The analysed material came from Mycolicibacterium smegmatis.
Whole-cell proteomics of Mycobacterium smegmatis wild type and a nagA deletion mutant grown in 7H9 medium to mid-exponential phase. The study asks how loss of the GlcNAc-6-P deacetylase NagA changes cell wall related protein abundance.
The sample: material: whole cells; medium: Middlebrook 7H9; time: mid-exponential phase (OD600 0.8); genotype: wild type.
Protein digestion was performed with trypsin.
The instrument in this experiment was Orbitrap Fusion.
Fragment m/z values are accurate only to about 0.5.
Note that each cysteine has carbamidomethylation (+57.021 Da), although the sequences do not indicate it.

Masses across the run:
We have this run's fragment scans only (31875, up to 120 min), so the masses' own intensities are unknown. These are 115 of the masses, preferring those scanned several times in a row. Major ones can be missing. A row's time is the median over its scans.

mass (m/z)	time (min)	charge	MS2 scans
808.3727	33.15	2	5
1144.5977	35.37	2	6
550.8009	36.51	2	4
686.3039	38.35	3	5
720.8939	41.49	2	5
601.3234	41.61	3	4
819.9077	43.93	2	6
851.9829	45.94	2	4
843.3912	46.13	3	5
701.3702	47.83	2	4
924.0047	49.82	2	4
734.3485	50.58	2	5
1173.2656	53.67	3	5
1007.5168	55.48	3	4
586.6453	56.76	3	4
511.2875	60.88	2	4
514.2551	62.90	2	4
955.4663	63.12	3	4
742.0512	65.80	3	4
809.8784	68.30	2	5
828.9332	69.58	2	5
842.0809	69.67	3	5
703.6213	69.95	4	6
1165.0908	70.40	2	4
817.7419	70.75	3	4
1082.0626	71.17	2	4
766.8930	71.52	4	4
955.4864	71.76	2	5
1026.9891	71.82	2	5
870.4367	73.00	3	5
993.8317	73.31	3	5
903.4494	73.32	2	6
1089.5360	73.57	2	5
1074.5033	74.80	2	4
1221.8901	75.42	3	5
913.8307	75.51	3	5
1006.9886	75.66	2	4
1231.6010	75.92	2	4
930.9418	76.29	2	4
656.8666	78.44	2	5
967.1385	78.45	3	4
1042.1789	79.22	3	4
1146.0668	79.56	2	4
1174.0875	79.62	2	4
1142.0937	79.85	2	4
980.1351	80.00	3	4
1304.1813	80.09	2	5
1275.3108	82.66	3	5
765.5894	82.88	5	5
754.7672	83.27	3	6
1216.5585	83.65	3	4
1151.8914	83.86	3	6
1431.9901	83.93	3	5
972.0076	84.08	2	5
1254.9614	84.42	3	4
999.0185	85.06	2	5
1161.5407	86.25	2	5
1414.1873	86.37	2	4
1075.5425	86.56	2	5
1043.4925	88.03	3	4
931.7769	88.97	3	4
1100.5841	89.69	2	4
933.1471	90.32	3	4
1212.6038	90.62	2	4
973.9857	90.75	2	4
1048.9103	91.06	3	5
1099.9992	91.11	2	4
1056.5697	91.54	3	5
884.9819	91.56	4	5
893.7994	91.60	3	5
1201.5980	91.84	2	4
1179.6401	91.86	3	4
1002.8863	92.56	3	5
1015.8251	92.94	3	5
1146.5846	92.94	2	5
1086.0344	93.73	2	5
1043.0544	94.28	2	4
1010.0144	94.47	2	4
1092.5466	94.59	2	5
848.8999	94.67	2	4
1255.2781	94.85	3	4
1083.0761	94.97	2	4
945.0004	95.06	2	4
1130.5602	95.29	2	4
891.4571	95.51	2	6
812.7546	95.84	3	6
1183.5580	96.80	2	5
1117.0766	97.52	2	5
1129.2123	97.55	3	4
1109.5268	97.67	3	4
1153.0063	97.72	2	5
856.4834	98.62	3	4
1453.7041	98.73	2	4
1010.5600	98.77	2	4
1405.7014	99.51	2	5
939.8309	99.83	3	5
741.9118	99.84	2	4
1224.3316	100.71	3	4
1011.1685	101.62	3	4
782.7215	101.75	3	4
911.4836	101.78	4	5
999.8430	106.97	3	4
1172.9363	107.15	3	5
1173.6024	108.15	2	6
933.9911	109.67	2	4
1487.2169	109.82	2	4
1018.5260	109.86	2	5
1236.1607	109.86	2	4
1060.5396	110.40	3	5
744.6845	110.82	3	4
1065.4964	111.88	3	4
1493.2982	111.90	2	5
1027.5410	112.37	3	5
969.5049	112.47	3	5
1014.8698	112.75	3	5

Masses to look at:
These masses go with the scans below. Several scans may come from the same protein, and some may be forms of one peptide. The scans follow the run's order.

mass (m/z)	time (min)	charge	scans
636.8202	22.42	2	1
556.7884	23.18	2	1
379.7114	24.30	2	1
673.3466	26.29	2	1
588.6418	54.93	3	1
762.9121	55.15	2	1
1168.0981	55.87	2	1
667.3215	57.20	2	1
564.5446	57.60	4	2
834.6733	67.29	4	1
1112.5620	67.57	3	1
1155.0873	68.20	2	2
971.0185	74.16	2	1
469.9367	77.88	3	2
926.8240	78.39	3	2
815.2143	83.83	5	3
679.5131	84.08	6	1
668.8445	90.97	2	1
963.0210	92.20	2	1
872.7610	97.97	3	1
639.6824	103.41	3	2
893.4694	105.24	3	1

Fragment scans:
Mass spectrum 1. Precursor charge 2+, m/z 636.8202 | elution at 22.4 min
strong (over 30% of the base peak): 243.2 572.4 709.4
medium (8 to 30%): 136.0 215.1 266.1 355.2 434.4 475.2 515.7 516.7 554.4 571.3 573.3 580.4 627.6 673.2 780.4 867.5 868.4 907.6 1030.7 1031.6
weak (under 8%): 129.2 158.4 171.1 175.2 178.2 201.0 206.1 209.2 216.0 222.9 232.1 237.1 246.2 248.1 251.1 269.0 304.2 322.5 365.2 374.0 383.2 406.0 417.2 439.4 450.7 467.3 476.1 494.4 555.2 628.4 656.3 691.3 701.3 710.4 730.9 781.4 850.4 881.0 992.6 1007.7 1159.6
ID: LEYSAHPTAQR (near certain)
Fragment annotation:
* 572.4 = y5
* 243.2 = b2
* 709.4 = y6
* 215.1 = a2
* 1030.7 = y9
* 867.5 = y8
* 573.3 = y5 iso1
* 580.4 = y10^2
* 355.2 = y6^2
* 515.7 = y9^2
* 780.4 = y7
* 571.3 = y10-H2O^2
* 475.2 = b4-H2O or y4
* 1031.6 = y9 iso1
* 554.4 = y5-H2O
* 868.4 = y8 iso1
* 434.4 = y8^2
* 136.0 = imm Y
* 175.2 = y1
* 701.3 = b6
* 781.4 = y7 iso1
* 1159.6 = y10
* 850.4 = y8-NH3
* 710.4 = y6 iso1

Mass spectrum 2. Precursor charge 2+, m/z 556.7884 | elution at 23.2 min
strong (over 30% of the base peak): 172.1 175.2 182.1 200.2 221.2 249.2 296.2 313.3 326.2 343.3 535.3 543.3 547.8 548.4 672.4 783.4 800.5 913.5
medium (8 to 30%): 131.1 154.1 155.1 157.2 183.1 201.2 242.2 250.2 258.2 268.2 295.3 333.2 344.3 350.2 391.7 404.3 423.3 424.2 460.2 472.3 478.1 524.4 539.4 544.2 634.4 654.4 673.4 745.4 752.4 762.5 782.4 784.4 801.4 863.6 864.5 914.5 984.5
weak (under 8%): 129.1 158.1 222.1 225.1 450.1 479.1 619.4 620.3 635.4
ID: QALQEAEPAR (near certain)
Fragment annotation:
* 547.8 = parent-H2O^2
* 913.5 = y8
* 672.4 = y6
* 343.3 = y3
* 543.3 = y5
* 800.5 = y7
* 182.1 = b2-H2O
* 313.3 = b3
* 200.2 = b2
* 175.2 = y1
* 172.1 = a2
* 296.2 = b3-NH3
* 326.2 = y3-NH3
* 472.3 = y4
* 801.4 = y7 iso1
* 914.5 = y8 iso1
* 673.4 = y6 iso1
* 654.4 = y6-H2O
* 544.2 = y5 iso1
* 424.2 = b4-NH3
* 295.3 = b3-H2O
* 782.4 = y7-H2O
* 423.3 = b4-H2O
* 984.5 = y9
* 157.2 = y1-H2O
* 752.4 = b7-H2O

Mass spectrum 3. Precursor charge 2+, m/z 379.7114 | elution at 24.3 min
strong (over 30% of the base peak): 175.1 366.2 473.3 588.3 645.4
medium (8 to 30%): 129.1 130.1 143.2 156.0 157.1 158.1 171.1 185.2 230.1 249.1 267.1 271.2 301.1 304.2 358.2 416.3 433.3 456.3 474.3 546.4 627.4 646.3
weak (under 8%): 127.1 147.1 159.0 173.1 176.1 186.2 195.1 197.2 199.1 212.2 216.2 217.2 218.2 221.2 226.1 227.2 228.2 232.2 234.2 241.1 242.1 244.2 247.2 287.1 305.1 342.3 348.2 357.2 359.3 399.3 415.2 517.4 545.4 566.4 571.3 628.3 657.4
ID: LGDGGALR (near certain)
Fragment annotation:
* 473.3 = y5
* 645.4 = y7
* 175.1 = y1
* 588.3 = y6
* 271.2 = y2-NH3
* 171.1 = b2
* 143.2 = a2
* 158.1 = y1-NH3
* 646.3 = y7 iso1
* 416.3 = y4
* 474.3 = y5 iso1
* 157.1 = y1-H2O
* 627.4 = y7-H2O
* 359.3 = y3
* 342.3 = y3-NH3
* 399.3 = y4-NH3
* 566.4 = b7-H2O

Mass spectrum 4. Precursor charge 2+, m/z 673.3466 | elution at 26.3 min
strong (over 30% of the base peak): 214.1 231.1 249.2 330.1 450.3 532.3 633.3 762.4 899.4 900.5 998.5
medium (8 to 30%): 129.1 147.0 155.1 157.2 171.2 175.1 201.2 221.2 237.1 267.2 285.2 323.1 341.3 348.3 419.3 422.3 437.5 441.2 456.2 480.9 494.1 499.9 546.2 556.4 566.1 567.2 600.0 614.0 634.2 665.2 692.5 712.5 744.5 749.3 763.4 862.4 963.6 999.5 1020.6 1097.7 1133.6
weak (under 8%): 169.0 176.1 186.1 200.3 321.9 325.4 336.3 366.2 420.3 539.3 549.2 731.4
ID: FTVVHETGAATGR (near certain)
Fragment annotation:
* 899.4 = y9
* 450.3 = y9^2
* 762.4 = y8
* 633.3 = y7
* 330.1 = b3-H2O
* 231.1 = b2-H2O
* 998.5 = y10
* 214.1 = y2-H2O
* 900.5 = y9 iso1
* 249.2 = b2
* 532.3 = y6
* 348.3 = b3
* 499.9 = y10^2
* 221.2 = a2
* 634.2 = y7 iso1
* 763.4 = y8 iso1
* 1097.7 = y11
* 419.3 = a4
* 556.4 = a5
* 157.2 = y1-H2O
* 999.5 = y10 iso1
* 600.0 = y12^2
* 175.1 = y1

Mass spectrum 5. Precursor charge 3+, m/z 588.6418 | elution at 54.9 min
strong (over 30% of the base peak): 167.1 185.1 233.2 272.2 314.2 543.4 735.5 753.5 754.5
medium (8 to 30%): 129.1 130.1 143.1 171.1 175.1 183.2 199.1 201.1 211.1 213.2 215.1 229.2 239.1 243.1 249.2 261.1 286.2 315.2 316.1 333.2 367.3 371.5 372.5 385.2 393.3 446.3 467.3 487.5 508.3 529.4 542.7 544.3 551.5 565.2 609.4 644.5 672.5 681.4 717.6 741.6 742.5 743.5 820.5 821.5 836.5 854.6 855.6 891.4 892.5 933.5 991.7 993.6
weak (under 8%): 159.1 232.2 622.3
ID: EMAAEIQHTPLPLTGR (near certain)
Fragment annotation:
* 753.5 = y7
* 543.4 = y5
* 167.1 = y3^2
* 233.2 = a2
* 272.2 = y5^2
* 754.5 = y7 iso1
* 735.5 = y7-H2O
* 854.6 = y8
* 544.3 = y5 iso1
* 991.7 = y9
* 175.1 = y1
* 385.2 = b4-H2O
* 215.1 = y2-NH3
* 855.6 = y8 iso1
* 261.1 = b2
* 333.2 = y3
* 243.1 = b2-H2O
* 446.3 = y4
* 681.4 = y12^2
* 232.2 = y2

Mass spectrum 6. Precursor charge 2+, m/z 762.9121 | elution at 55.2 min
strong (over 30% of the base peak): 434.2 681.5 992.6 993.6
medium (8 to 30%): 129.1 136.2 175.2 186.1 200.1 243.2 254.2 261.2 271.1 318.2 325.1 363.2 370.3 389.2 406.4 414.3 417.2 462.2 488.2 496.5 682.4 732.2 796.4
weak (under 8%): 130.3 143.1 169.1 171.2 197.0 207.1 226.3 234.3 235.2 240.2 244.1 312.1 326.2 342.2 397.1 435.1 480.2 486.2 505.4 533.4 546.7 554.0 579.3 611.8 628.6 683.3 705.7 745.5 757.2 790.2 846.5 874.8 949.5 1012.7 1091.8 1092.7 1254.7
ID: AGAAYVPVDPAVPAAR (near certain)
Fragment annotation:
* 681.5 = y7
* 992.6 = y10
* 993.6 = y10 iso1
* 434.2 = b5
* 682.4 = y7 iso1
* 271.1 = b4
* 406.4 = a5
* 414.3 = y4
* 129.1 = b2
* 200.1 = b3
* 136.2 = imm Y
* 417.2 = b5-NH3
* 243.2 = a4
* 175.2 = y1
* 796.4 = y8
* 533.4 = b6
* 1091.8 = y11
* 435.1 = b5 iso1
* 505.4 = a6
* 1092.7 = y11 iso1
* 1254.7 = y12

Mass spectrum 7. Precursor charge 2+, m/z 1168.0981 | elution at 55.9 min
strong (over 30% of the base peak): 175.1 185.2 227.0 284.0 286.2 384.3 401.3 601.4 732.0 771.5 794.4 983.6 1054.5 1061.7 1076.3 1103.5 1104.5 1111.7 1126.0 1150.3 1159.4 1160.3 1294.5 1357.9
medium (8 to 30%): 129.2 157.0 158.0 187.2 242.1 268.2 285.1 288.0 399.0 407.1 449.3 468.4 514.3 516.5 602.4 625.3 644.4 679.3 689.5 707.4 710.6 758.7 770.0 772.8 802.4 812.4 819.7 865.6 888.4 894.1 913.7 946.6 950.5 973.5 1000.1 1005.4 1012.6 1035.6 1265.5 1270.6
ID: LATIGNHSALSESAPDAVSIPER (near certain)
Fragment annotation:
* 401.3 = y3
* 1159.4 = parent-H2O^2
* 1357.9 = y13
* 983.6 = y9
* 771.5 = y7
* 1076.3 = y21^2
* 175.1 = y1
* 601.4 = y5
* 1111.7 = y22^2
* 1054.5 = y10
* 794.4 = b8
* 286.2 = b3
* 185.2 = b2
* 1270.6 = y12
* 602.4 = y5 iso1
* 514.3 = y4
* 950.5 = a10
* 158.0 = y1-NH3
* 679.3 = a7 or y13^2
* 865.6 = b9
* 268.2 = b3-H2O
* 689.5 = b7-H2O
* 707.4 = b7

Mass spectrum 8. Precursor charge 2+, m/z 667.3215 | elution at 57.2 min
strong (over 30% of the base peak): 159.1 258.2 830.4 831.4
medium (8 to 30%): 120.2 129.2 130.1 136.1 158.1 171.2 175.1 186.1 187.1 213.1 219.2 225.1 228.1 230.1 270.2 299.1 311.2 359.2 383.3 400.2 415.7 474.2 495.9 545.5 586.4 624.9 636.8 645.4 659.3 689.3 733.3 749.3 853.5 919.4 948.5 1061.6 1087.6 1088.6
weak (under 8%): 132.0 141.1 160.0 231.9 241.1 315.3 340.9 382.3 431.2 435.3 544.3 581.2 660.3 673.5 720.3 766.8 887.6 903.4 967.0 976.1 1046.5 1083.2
ID: FVPCPFGEPGAR (near certain)
Fragment annotation:
* 830.4 = y8
* 831.4 = y8 iso1
* 400.2 = y4
* 1087.6 = y10
* 219.2 = a2
* 495.9 = y9^2
* 175.1 = y1
* 733.3 = y7
* 228.1 = y2-H2O
* 586.4 = y6
* 158.1 = y1-NH3
* 415.7 = y8^2
* 383.3 = y4-NH3
* 382.3 = y4-H2O
* 544.3 = y10^2

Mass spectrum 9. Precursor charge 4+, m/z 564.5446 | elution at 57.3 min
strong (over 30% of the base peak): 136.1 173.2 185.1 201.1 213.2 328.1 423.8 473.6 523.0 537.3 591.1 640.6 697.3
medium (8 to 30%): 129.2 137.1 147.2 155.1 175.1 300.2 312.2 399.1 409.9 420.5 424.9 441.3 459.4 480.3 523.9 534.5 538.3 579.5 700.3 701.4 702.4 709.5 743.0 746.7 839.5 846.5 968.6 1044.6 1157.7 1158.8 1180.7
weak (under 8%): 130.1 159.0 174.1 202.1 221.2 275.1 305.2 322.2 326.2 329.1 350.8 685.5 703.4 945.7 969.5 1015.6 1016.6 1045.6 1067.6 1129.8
ID: AVLRPGDHVVIPDDAYGGTFR (near certain)
Fragment annotation:
* 136.1 = imm Y
* 537.3 = y5
* 523.0 = b10^2
* 473.6 = b9^2
* 423.8 = b8^2
* 700.3 = y6
* 579.5 = b11^2
* 538.3 = y5 iso1
* 1157.7 = b11
* 480.3 = y4
* 709.5 = b7
* 175.1 = y1
* 846.5 = b8
* 1158.8 = b11 iso1
* 743.0 = b14^2
* 701.4 = y6 iso1
* 1044.6 = b10
* 945.7 = b9
* 322.2 = y2
* 1045.6 = b10 iso1
* 305.2 = y2-NH3
* 350.8 = y6^2
* 685.5 = b13^2

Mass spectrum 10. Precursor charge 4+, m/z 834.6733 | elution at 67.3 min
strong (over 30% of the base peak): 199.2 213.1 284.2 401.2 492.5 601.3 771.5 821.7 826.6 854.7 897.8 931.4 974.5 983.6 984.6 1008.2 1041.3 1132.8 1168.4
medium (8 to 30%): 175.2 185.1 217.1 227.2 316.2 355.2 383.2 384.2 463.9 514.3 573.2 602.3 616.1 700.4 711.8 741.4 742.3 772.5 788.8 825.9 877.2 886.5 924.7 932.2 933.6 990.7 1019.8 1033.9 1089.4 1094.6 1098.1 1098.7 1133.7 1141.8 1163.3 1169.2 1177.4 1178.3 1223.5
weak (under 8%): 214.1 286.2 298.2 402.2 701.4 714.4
Compared with scan 7, this peptide measures about 1000.48 Da heavier. Shared peaks include scan 7's y1, y3, y5, y7 and y9.
ID: LLAESESDRLATIGNHSALSESAPDAVSIPER (near certain)
Fragment annotation:
* 601.3 = y5
* 983.6 = y9
* 492.5 = y9^2
* 771.5 = y7
* 854.7 = b16^2
* 401.2 = y3
* 199.2 = a2
* 1132.8 = b22-H2O^2
* 1168.4 = y23^2
* 984.6 = y9 iso1
* 741.4 = y22^3
* 924.7 = b18-H2O^2
* 700.4 = y6
* 227.2 = b2
* 933.6 = b18^2
* 886.5 = y8
* 1141.8 = b22^2
* 602.3 = y5 iso1
* 1177.4 = b23^2
* 175.2 = y1
* 772.5 = y7 iso1
* 514.3 = y4 or b5
* 1033.9 = b20^2
* 1098.1 = b21^2
* 383.2 = y3-H2O
* 701.4 = y6 iso1
* 402.2 = y3 iso1
* 286.2 = y2-H2O
* 298.2 = b3

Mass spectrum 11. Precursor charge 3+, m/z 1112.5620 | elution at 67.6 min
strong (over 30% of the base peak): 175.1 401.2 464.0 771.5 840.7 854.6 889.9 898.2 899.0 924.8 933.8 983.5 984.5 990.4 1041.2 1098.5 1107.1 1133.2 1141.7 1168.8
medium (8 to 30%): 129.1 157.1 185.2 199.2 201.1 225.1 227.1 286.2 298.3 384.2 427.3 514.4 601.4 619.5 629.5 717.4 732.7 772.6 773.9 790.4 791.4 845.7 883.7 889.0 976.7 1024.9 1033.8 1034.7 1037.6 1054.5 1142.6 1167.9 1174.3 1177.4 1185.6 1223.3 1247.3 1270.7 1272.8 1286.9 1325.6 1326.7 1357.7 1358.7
Same neutral mass as scan 10, in a different charge state and at about the same time. Shared peaks include that scan's b20^2, b21^2, b23^2, y1, y3, y5, y7 and y9.
ID: LLAESESDRLATIGNHSALSESAPDAVSIPER (near certain)
Fragment annotation:
* 983.5 = y9
* 933.8 = b18^2
* 898.2 = b17^2
* 401.2 = y3
* 990.4 = b19^2
* 1141.7 = y11 or b22^2
* 175.1 = y1
* 1098.5 = b21^2
* 984.5 = y9 iso1
* 771.5 = y7
* 854.6 = b16^2
* 732.7 = b21^3
* 889.0 = b17-H2O^2
* 1357.7 = y13
* 883.7 = y17^2
* 199.2 = a2
* 1177.4 = b23^2
* 1358.7 = y13 iso1
* 601.4 = y5
* 227.1 = b2
* 772.6 = y7 iso1
* 157.1 = y1-H2O
* 201.1 = y3^2
* 1270.7 = y12
* 384.2 = y3-NH3
* 1033.8 = b20^2
* 1054.5 = y10
* 1037.6 = y10-NH3 or y30^3
* 1185.6 = b11
* 286.2 = y2-H2O
* 514.4 = y4
* 298.3 = b3
* 427.3 = b4

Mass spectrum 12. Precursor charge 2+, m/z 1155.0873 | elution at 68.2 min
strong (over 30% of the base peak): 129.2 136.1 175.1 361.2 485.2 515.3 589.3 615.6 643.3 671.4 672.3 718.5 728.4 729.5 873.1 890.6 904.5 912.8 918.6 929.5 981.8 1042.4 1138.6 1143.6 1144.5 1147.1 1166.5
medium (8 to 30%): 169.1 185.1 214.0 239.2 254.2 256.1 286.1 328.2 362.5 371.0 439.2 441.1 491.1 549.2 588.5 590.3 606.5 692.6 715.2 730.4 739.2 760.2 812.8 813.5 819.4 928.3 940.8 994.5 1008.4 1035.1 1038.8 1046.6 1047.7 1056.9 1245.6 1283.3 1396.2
ID: VFTHWGISHTPAALSDLDSVR (near certain)
Fragment annotation:
* 589.3 = y5
* 361.2 = y3
* 175.1 = y1
* 1143.6 = y11
* 643.3 = a5
* 671.4 = b5
* 912.8 = y17^2
* 485.2 = b4
* 981.8 = y18^2
* 1166.5 = b10
* 904.5 = y8
* 728.4 = b6
* 1245.6 = b11-H2O
* 813.5 = a7
* 590.3 = y5 iso1
* 1046.6 = y10
* 256.1 = y2-H2O

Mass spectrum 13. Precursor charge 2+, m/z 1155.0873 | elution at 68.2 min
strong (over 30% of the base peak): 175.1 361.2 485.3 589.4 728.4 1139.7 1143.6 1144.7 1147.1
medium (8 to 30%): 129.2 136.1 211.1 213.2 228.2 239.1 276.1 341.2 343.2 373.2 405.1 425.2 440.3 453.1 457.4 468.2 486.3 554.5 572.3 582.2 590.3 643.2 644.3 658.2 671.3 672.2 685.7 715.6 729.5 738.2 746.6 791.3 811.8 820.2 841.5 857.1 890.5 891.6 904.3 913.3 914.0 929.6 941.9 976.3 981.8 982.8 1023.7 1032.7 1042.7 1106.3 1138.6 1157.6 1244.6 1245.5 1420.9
The same precursor as scan 12 and at about the same time. The peaks in common include that scan's b4, b5, b6, y1, y3, y5, y11 and y17^2.
ID: VFTHWGISHTPAALSDLDSVR (near certain)
Fragment annotation:
* 361.2 = y3
* 589.4 = y5
* 175.1 = y1
* 728.4 = b6
* 1143.6 = y11
* 485.3 = b4
* 1138.6 = a10
* 671.3 = b5
* 913.3 = y17^2
* 1245.5 = b11-H2O
* 590.3 = y5 iso1
* 729.5 = b6 iso1
* 791.3 = y7
* 841.5 = b7
* 820.2 = y16^2
* 672.2 = b5 iso1
* 1244.6 = y12
* 343.2 = y3-H2O
* 572.3 = y11^2 or y5-NH3

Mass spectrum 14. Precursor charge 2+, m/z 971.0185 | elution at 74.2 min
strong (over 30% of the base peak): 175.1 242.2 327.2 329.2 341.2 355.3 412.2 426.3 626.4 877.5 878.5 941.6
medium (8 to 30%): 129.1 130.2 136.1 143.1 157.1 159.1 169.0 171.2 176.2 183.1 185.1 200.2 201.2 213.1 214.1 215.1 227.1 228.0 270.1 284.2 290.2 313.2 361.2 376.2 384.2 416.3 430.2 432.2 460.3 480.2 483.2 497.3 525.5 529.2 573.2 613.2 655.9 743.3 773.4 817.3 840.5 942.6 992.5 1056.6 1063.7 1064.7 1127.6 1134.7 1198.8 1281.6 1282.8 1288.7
ID: LGAIVAAM(+15.99)AADPAM(+15.99)PLAAVR (near certain)
Fragment annotation:
* 242.2 = b3
* 175.1 = y1
* 941.6 = y9
* 626.4 = y6
* 327.2 = y3-H2O or a4
* 355.3 = b4
* 426.3 = a5
* 171.2 = b2
* 1127.6 = y11
* 942.6 = y9 iso1
* 416.3 = y4
* 497.3 = a6
* 525.5 = b6
* 157.1 = y1-H2O
* 1056.6 = y10
* 143.1 = a2
* 1198.8 = y12
* 773.4 = y7

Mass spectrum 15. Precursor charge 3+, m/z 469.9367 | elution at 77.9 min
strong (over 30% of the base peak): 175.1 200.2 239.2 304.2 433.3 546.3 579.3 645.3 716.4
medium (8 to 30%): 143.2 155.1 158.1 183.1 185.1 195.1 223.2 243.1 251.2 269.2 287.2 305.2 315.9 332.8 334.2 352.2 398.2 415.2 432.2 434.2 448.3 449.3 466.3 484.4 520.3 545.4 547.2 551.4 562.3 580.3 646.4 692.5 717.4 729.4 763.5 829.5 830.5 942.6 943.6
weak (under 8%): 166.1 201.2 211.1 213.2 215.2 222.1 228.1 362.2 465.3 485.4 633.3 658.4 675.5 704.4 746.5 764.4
ID: NLTHLIAVLEER (near certain)
Fragment annotation:
* 546.3 = y4
* 433.3 = y3
* 304.2 = y2
* 175.1 = y1
* 716.4 = y6
* 200.2 = a2
* 579.3 = b5
* 645.3 = y5
* 829.5 = y7
* 547.2 = y4 iso1
* 942.6 = y8
* 466.3 = b4
* 763.5 = b7
* 432.2 = b8^2 or y11^3
* 717.4 = y6 iso1
* 415.2 = y3-H2O or y7^2
* 692.5 = b6
* 434.2 = y3 iso1
* 158.1 = y1-NH3
* 830.5 = y7 iso1
* 448.3 = b4-H2O
* 287.2 = y2-NH3
* 580.3 = b5 iso1
* 943.6 = y8 iso1
* 562.3 = b5-NH3
* 646.4 = y5 iso1
* 675.5 = b6-NH3
* 211.1 = b2-NH3
* 764.4 = b7 iso1
* 746.5 = b7-NH3
* 228.1 = b2

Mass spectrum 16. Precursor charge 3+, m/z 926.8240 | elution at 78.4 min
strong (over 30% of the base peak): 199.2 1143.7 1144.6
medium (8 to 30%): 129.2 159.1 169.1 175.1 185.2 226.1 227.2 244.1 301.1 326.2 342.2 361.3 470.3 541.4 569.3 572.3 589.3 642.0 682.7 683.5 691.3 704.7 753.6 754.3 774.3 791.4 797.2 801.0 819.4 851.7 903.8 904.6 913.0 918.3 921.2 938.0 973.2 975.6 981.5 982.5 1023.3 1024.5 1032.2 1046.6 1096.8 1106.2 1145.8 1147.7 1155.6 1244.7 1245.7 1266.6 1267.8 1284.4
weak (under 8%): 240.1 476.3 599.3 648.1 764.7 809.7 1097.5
Relative to scan 12, this peptide measures about 469.29 Da heavier. The peaks in common include that scan's y1, y3, y5, y8, y10, y11, y17^2 and y18^2.
ID: LIDKVFTHWGISHTPAALSDLDSVR (near certain)
Fragment annotation:
* 1143.7 = y11
* 1144.6 = y11 iso1
* 199.2 = a2
* 361.3 = y3
* 589.3 = y5
* 791.4 = y7
* 913.0 = y17^2
* 921.2 = parent-H2O^3
* 904.6 = y8
* 569.3 = b5
* 470.3 = b4
* 1046.6 = y10
* 981.5 = y18^2
* 938.0 = b17^2
* 1244.7 = y12
* 975.6 = y9
* 1267.8 = y23-H2O^2
* 572.3 = y5-NH3 or y11^2
* 227.2 = b2
* 1032.2 = y19^2
* 175.1 = y1
* 1245.7 = y12 iso1
* 342.2 = b3
* 851.7 = y23^3
* 159.1 = imm W
* 691.3 = y13^2
* 599.3 = b10^2
* 809.7 = b14-H2O^2
* 476.3 = y4

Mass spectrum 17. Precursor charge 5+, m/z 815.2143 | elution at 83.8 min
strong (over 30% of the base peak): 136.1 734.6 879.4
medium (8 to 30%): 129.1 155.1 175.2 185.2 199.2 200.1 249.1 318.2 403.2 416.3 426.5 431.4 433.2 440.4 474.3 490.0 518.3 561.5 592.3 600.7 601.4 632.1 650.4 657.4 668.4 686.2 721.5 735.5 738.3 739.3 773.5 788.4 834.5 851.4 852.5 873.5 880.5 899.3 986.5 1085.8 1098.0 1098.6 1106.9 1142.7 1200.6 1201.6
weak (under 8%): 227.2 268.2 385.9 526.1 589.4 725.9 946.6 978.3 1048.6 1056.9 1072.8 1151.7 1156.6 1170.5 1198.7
ID: QHSENAALIAEFLDGHPAVQTVLYPGLPSHPNHDVAAR (very likely)
Fragment annotation:
* 734.6 = y14^2
* 879.4 = y8
* 136.1 = imm Y
* 851.4 = b8
* 738.3 = b7
* 880.5 = y8 iso1
* 852.5 = b8 iso1
* 175.2 = y1
* 600.7 = y11^2
* 416.3 = y4
* 249.1 = b2-NH3
* 1200.6 = y11
* 518.3 = b10^2
* 668.4 = y6
* 440.4 = y8^2
* 657.4 = y12^2
* 739.3 = b7 iso1
* 946.6 = b9-H2O

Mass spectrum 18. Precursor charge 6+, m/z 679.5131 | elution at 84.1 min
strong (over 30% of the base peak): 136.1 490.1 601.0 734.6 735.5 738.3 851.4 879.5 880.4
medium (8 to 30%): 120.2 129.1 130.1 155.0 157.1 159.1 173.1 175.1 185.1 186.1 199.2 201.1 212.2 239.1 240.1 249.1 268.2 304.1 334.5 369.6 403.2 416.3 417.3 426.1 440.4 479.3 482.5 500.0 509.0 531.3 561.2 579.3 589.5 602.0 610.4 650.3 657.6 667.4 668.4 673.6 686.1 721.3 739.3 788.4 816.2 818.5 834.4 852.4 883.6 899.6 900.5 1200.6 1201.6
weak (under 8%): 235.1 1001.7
Same neutral mass as scan 17, at another charge and at about the same time. Recurring here: scan 17's y4, y6, y8, y8^2, y11, y11^2, y12^2 and y14^2.
ID: QHSENAALIAEFLDGHPAVQTVLYPGLPSHPNHDVAAR (very likely)
Fragment annotation:
* 734.6 = y14^2
* 601.0 = y11^2
* 136.1 = imm Y
* 879.5 = y8
* 738.3 = b7
* 851.4 = b8
* 880.4 = y8 iso1
* 416.3 = y4
* 667.4 = b6
* 159.1 = y3^2
* 657.6 = y12^2
* 509.0 = y9^2
* 650.3 = b6-NH3 or y6-H2O
* 249.1 = b2-NH3
* 852.4 = b8 iso1
* 721.3 = b7-NH3
* 1200.6 = y11
* 739.3 = b7 iso1
* 1201.6 = y11 iso1
* 175.1 = y1
* 440.4 = y8^2
* 426.1 = b8^2
* 668.4 = y6
* 531.3 = y5
* 579.3 = b5-NH3
* 120.2 = imm F
* 157.1 = y1-H2O
* 417.3 = y4 iso1
* 369.6 = b7^2

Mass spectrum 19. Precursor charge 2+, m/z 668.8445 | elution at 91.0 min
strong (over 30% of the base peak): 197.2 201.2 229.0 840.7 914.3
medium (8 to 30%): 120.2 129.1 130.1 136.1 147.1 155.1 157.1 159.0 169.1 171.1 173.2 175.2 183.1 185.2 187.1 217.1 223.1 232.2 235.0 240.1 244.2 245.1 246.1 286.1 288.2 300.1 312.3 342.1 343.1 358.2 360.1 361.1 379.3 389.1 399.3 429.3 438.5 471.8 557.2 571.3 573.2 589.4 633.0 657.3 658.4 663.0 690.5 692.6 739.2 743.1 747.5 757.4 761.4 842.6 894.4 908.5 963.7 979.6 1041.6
ID: DLEAFATPLTMK (near certain)
Fragment annotation:
* 201.2 = a2
* 229.0 = b2
* 589.4 = y5
* 120.2 = imm F
* 129.1 = y1-H2O
* 908.5 = y8
* 690.5 = y6
* 429.3 = b4
* 761.4 = y7
* 358.2 = b3
* 379.3 = y3
* 571.3 = y5-H2O
* 1041.6 = b10-H2O
* 147.1 = y1
* 979.6 = y9

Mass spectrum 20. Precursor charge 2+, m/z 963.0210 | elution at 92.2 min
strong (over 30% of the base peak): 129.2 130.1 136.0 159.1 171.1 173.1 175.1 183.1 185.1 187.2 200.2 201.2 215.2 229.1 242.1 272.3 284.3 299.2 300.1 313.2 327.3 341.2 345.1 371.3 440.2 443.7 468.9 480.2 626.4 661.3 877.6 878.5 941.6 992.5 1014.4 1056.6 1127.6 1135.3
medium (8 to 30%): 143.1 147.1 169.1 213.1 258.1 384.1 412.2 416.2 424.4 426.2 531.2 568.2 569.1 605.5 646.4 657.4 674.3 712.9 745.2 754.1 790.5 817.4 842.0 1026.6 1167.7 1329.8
Against scan 14, this peptide measures about 16.00 Da lighter. Shared peaks include that scan's b2, b3, y1, y4, y6, y9, y10 and y11.
ID: LGAIVAAMAADPAM(+15.99)PLAAVR (near certain)
Fragment annotation:
* 242.1 = b3
* 175.1 = y1
* 941.6 = y9
* 327.3 = a4 or y3-H2O
* 1127.6 = y11
* 626.4 = y6
* 1056.6 = y10
* 345.1 = y3
* 171.1 = b2
* 143.1 = a2
* 416.2 = y4
* 1329.8 = y13

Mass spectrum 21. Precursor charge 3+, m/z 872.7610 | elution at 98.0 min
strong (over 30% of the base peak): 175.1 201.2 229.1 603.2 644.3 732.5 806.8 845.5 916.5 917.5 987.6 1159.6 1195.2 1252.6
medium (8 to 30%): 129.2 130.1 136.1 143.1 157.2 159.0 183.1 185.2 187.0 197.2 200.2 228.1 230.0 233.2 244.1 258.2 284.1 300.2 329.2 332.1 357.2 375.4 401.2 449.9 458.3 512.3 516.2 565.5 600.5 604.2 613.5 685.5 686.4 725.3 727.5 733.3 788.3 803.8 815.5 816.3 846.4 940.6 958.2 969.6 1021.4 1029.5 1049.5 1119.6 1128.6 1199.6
ID: none found

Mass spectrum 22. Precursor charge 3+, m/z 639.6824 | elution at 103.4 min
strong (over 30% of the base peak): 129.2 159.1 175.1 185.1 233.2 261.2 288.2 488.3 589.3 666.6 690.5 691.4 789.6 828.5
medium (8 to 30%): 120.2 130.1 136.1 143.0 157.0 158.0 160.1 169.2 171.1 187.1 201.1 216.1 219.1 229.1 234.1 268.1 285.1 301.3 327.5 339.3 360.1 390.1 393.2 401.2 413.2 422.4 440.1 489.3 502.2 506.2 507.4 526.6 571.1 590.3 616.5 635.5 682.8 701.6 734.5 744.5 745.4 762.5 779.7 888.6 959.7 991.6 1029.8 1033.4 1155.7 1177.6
ID: FILDDASPVAVVTTAELR (near certain)
Fragment annotation:
* 690.5 = y6
* 789.6 = y7
* 233.2 = a2
* 589.3 = y5
* 175.1 = y1
* 288.2 = y2
* 488.3 = y4
* 691.4 = y6 iso1
* 261.2 = b2
* 959.7 = y9
* 120.2 = imm F
* 590.3 = y5 iso1
* 888.6 = y8
* 744.5 = b7-H2O
* 1155.7 = y11
* 762.5 = b7

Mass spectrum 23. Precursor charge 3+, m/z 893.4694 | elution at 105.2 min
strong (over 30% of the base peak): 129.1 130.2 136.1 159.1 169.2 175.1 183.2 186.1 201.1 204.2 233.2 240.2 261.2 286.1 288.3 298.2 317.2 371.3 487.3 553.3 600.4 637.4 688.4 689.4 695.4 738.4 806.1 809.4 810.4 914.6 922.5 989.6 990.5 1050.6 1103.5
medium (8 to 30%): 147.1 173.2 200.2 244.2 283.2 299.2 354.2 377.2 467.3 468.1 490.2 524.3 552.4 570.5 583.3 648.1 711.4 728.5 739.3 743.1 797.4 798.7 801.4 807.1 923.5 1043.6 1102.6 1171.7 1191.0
ID: GQLDIWLSHESGLAGAEWQLGLLGK (near certain)
Fragment annotation:
* 186.1 = b2
* 809.4 = b7-NH3 or b16-H2O^2
* 159.1 = imm W
* 204.2 = y2
* 487.3 = y5
* 317.2 = y3
* 129.1 = y1-H2O
* 600.4 = y6
* 695.4 = b6-H2O
* 1050.6 = b9
* 914.6 = y8
* 1191.0 = y22^2
* 1043.6 = y9
* 147.1 = y1
* 583.3 = y6-NH3 or y17-H2O^3
* 728.5 = y7
* 711.4 = y7-NH3
* 1171.7 = y11
* 244.2 = y5^2

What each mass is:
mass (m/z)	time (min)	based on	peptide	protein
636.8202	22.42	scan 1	LEYSAHPTAQR	moaE
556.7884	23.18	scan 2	QALQEAEPAR	mps1
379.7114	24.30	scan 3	LGDGGALR	mps1
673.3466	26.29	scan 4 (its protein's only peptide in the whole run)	FTVVHETGAATGR	Phosphoesterase (A0R5X3) (rests on one peptide)
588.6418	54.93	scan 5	EMAAEIQHTPLPLTGR	mps1
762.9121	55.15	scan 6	AGAAYVPVDPAVPAAR	mps1
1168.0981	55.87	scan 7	LATIGNHSALSESAPDAVSIPER	mps1
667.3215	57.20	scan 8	FVPCPFGEPGAR	mps1
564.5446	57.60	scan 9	AVLRPGDHVVIPDDAYGGTFR	metB
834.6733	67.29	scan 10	LLAESESDRLATIGNHSALSESAPDAVSIPER	mps1
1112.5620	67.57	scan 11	LLAESESDRLATIGNHSALSESAPDAVSIPER	mps1
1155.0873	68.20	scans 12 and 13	VFTHWGISHTPAALSDLDSVR	metB
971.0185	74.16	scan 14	LGAIVAAM(+15.99)AADPAM(+15.99)PLAAVR	mps1
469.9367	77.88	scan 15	NLTHLIAVLEER	mps1
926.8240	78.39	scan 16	LIDKVFTHWGISHTPAALSDLDSVR	metB
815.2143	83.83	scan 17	QHSENAALIAEFLDGHPAVQTVLYPGLPSHPNHDVAAR	metB
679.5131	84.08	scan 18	QHSENAALIAEFLDGHPAVQTVLYPGLPSHPNHDVAAR	metB
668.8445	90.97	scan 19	DLEAFATPLTMK	Bbc-1 (I7FFZ0)
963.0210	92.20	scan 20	LGAIVAAMAADPAM(+15.99)PLAAVR	mps1
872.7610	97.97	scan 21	unassigned	-
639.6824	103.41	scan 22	FILDDASPVAVVTTAELR	mps1
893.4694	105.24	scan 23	GQLDIWLSHESGLAGAEWQLGLLGK	mps1

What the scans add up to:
- Scans 2, 3, 5, 6, 7, 8, 10, 11, 14, 15, 20, 22 and 23: 11 peptides of Non-ribosomal peptide synthetase (mps1, Q3L892). These scans cover residues 13-37, 53-62, 101-116, 332-339, 413-464, 532-547, 550-567, 623-634 and 810-821 of its 3431 residues.
- Scans 9, 12, 13, 16, 17 and 18: 4 peptides of Cystathionine gamma-synthase (metB, I7GDT7). These scans cover residues 92-137 and 260-297 of its 384 residues.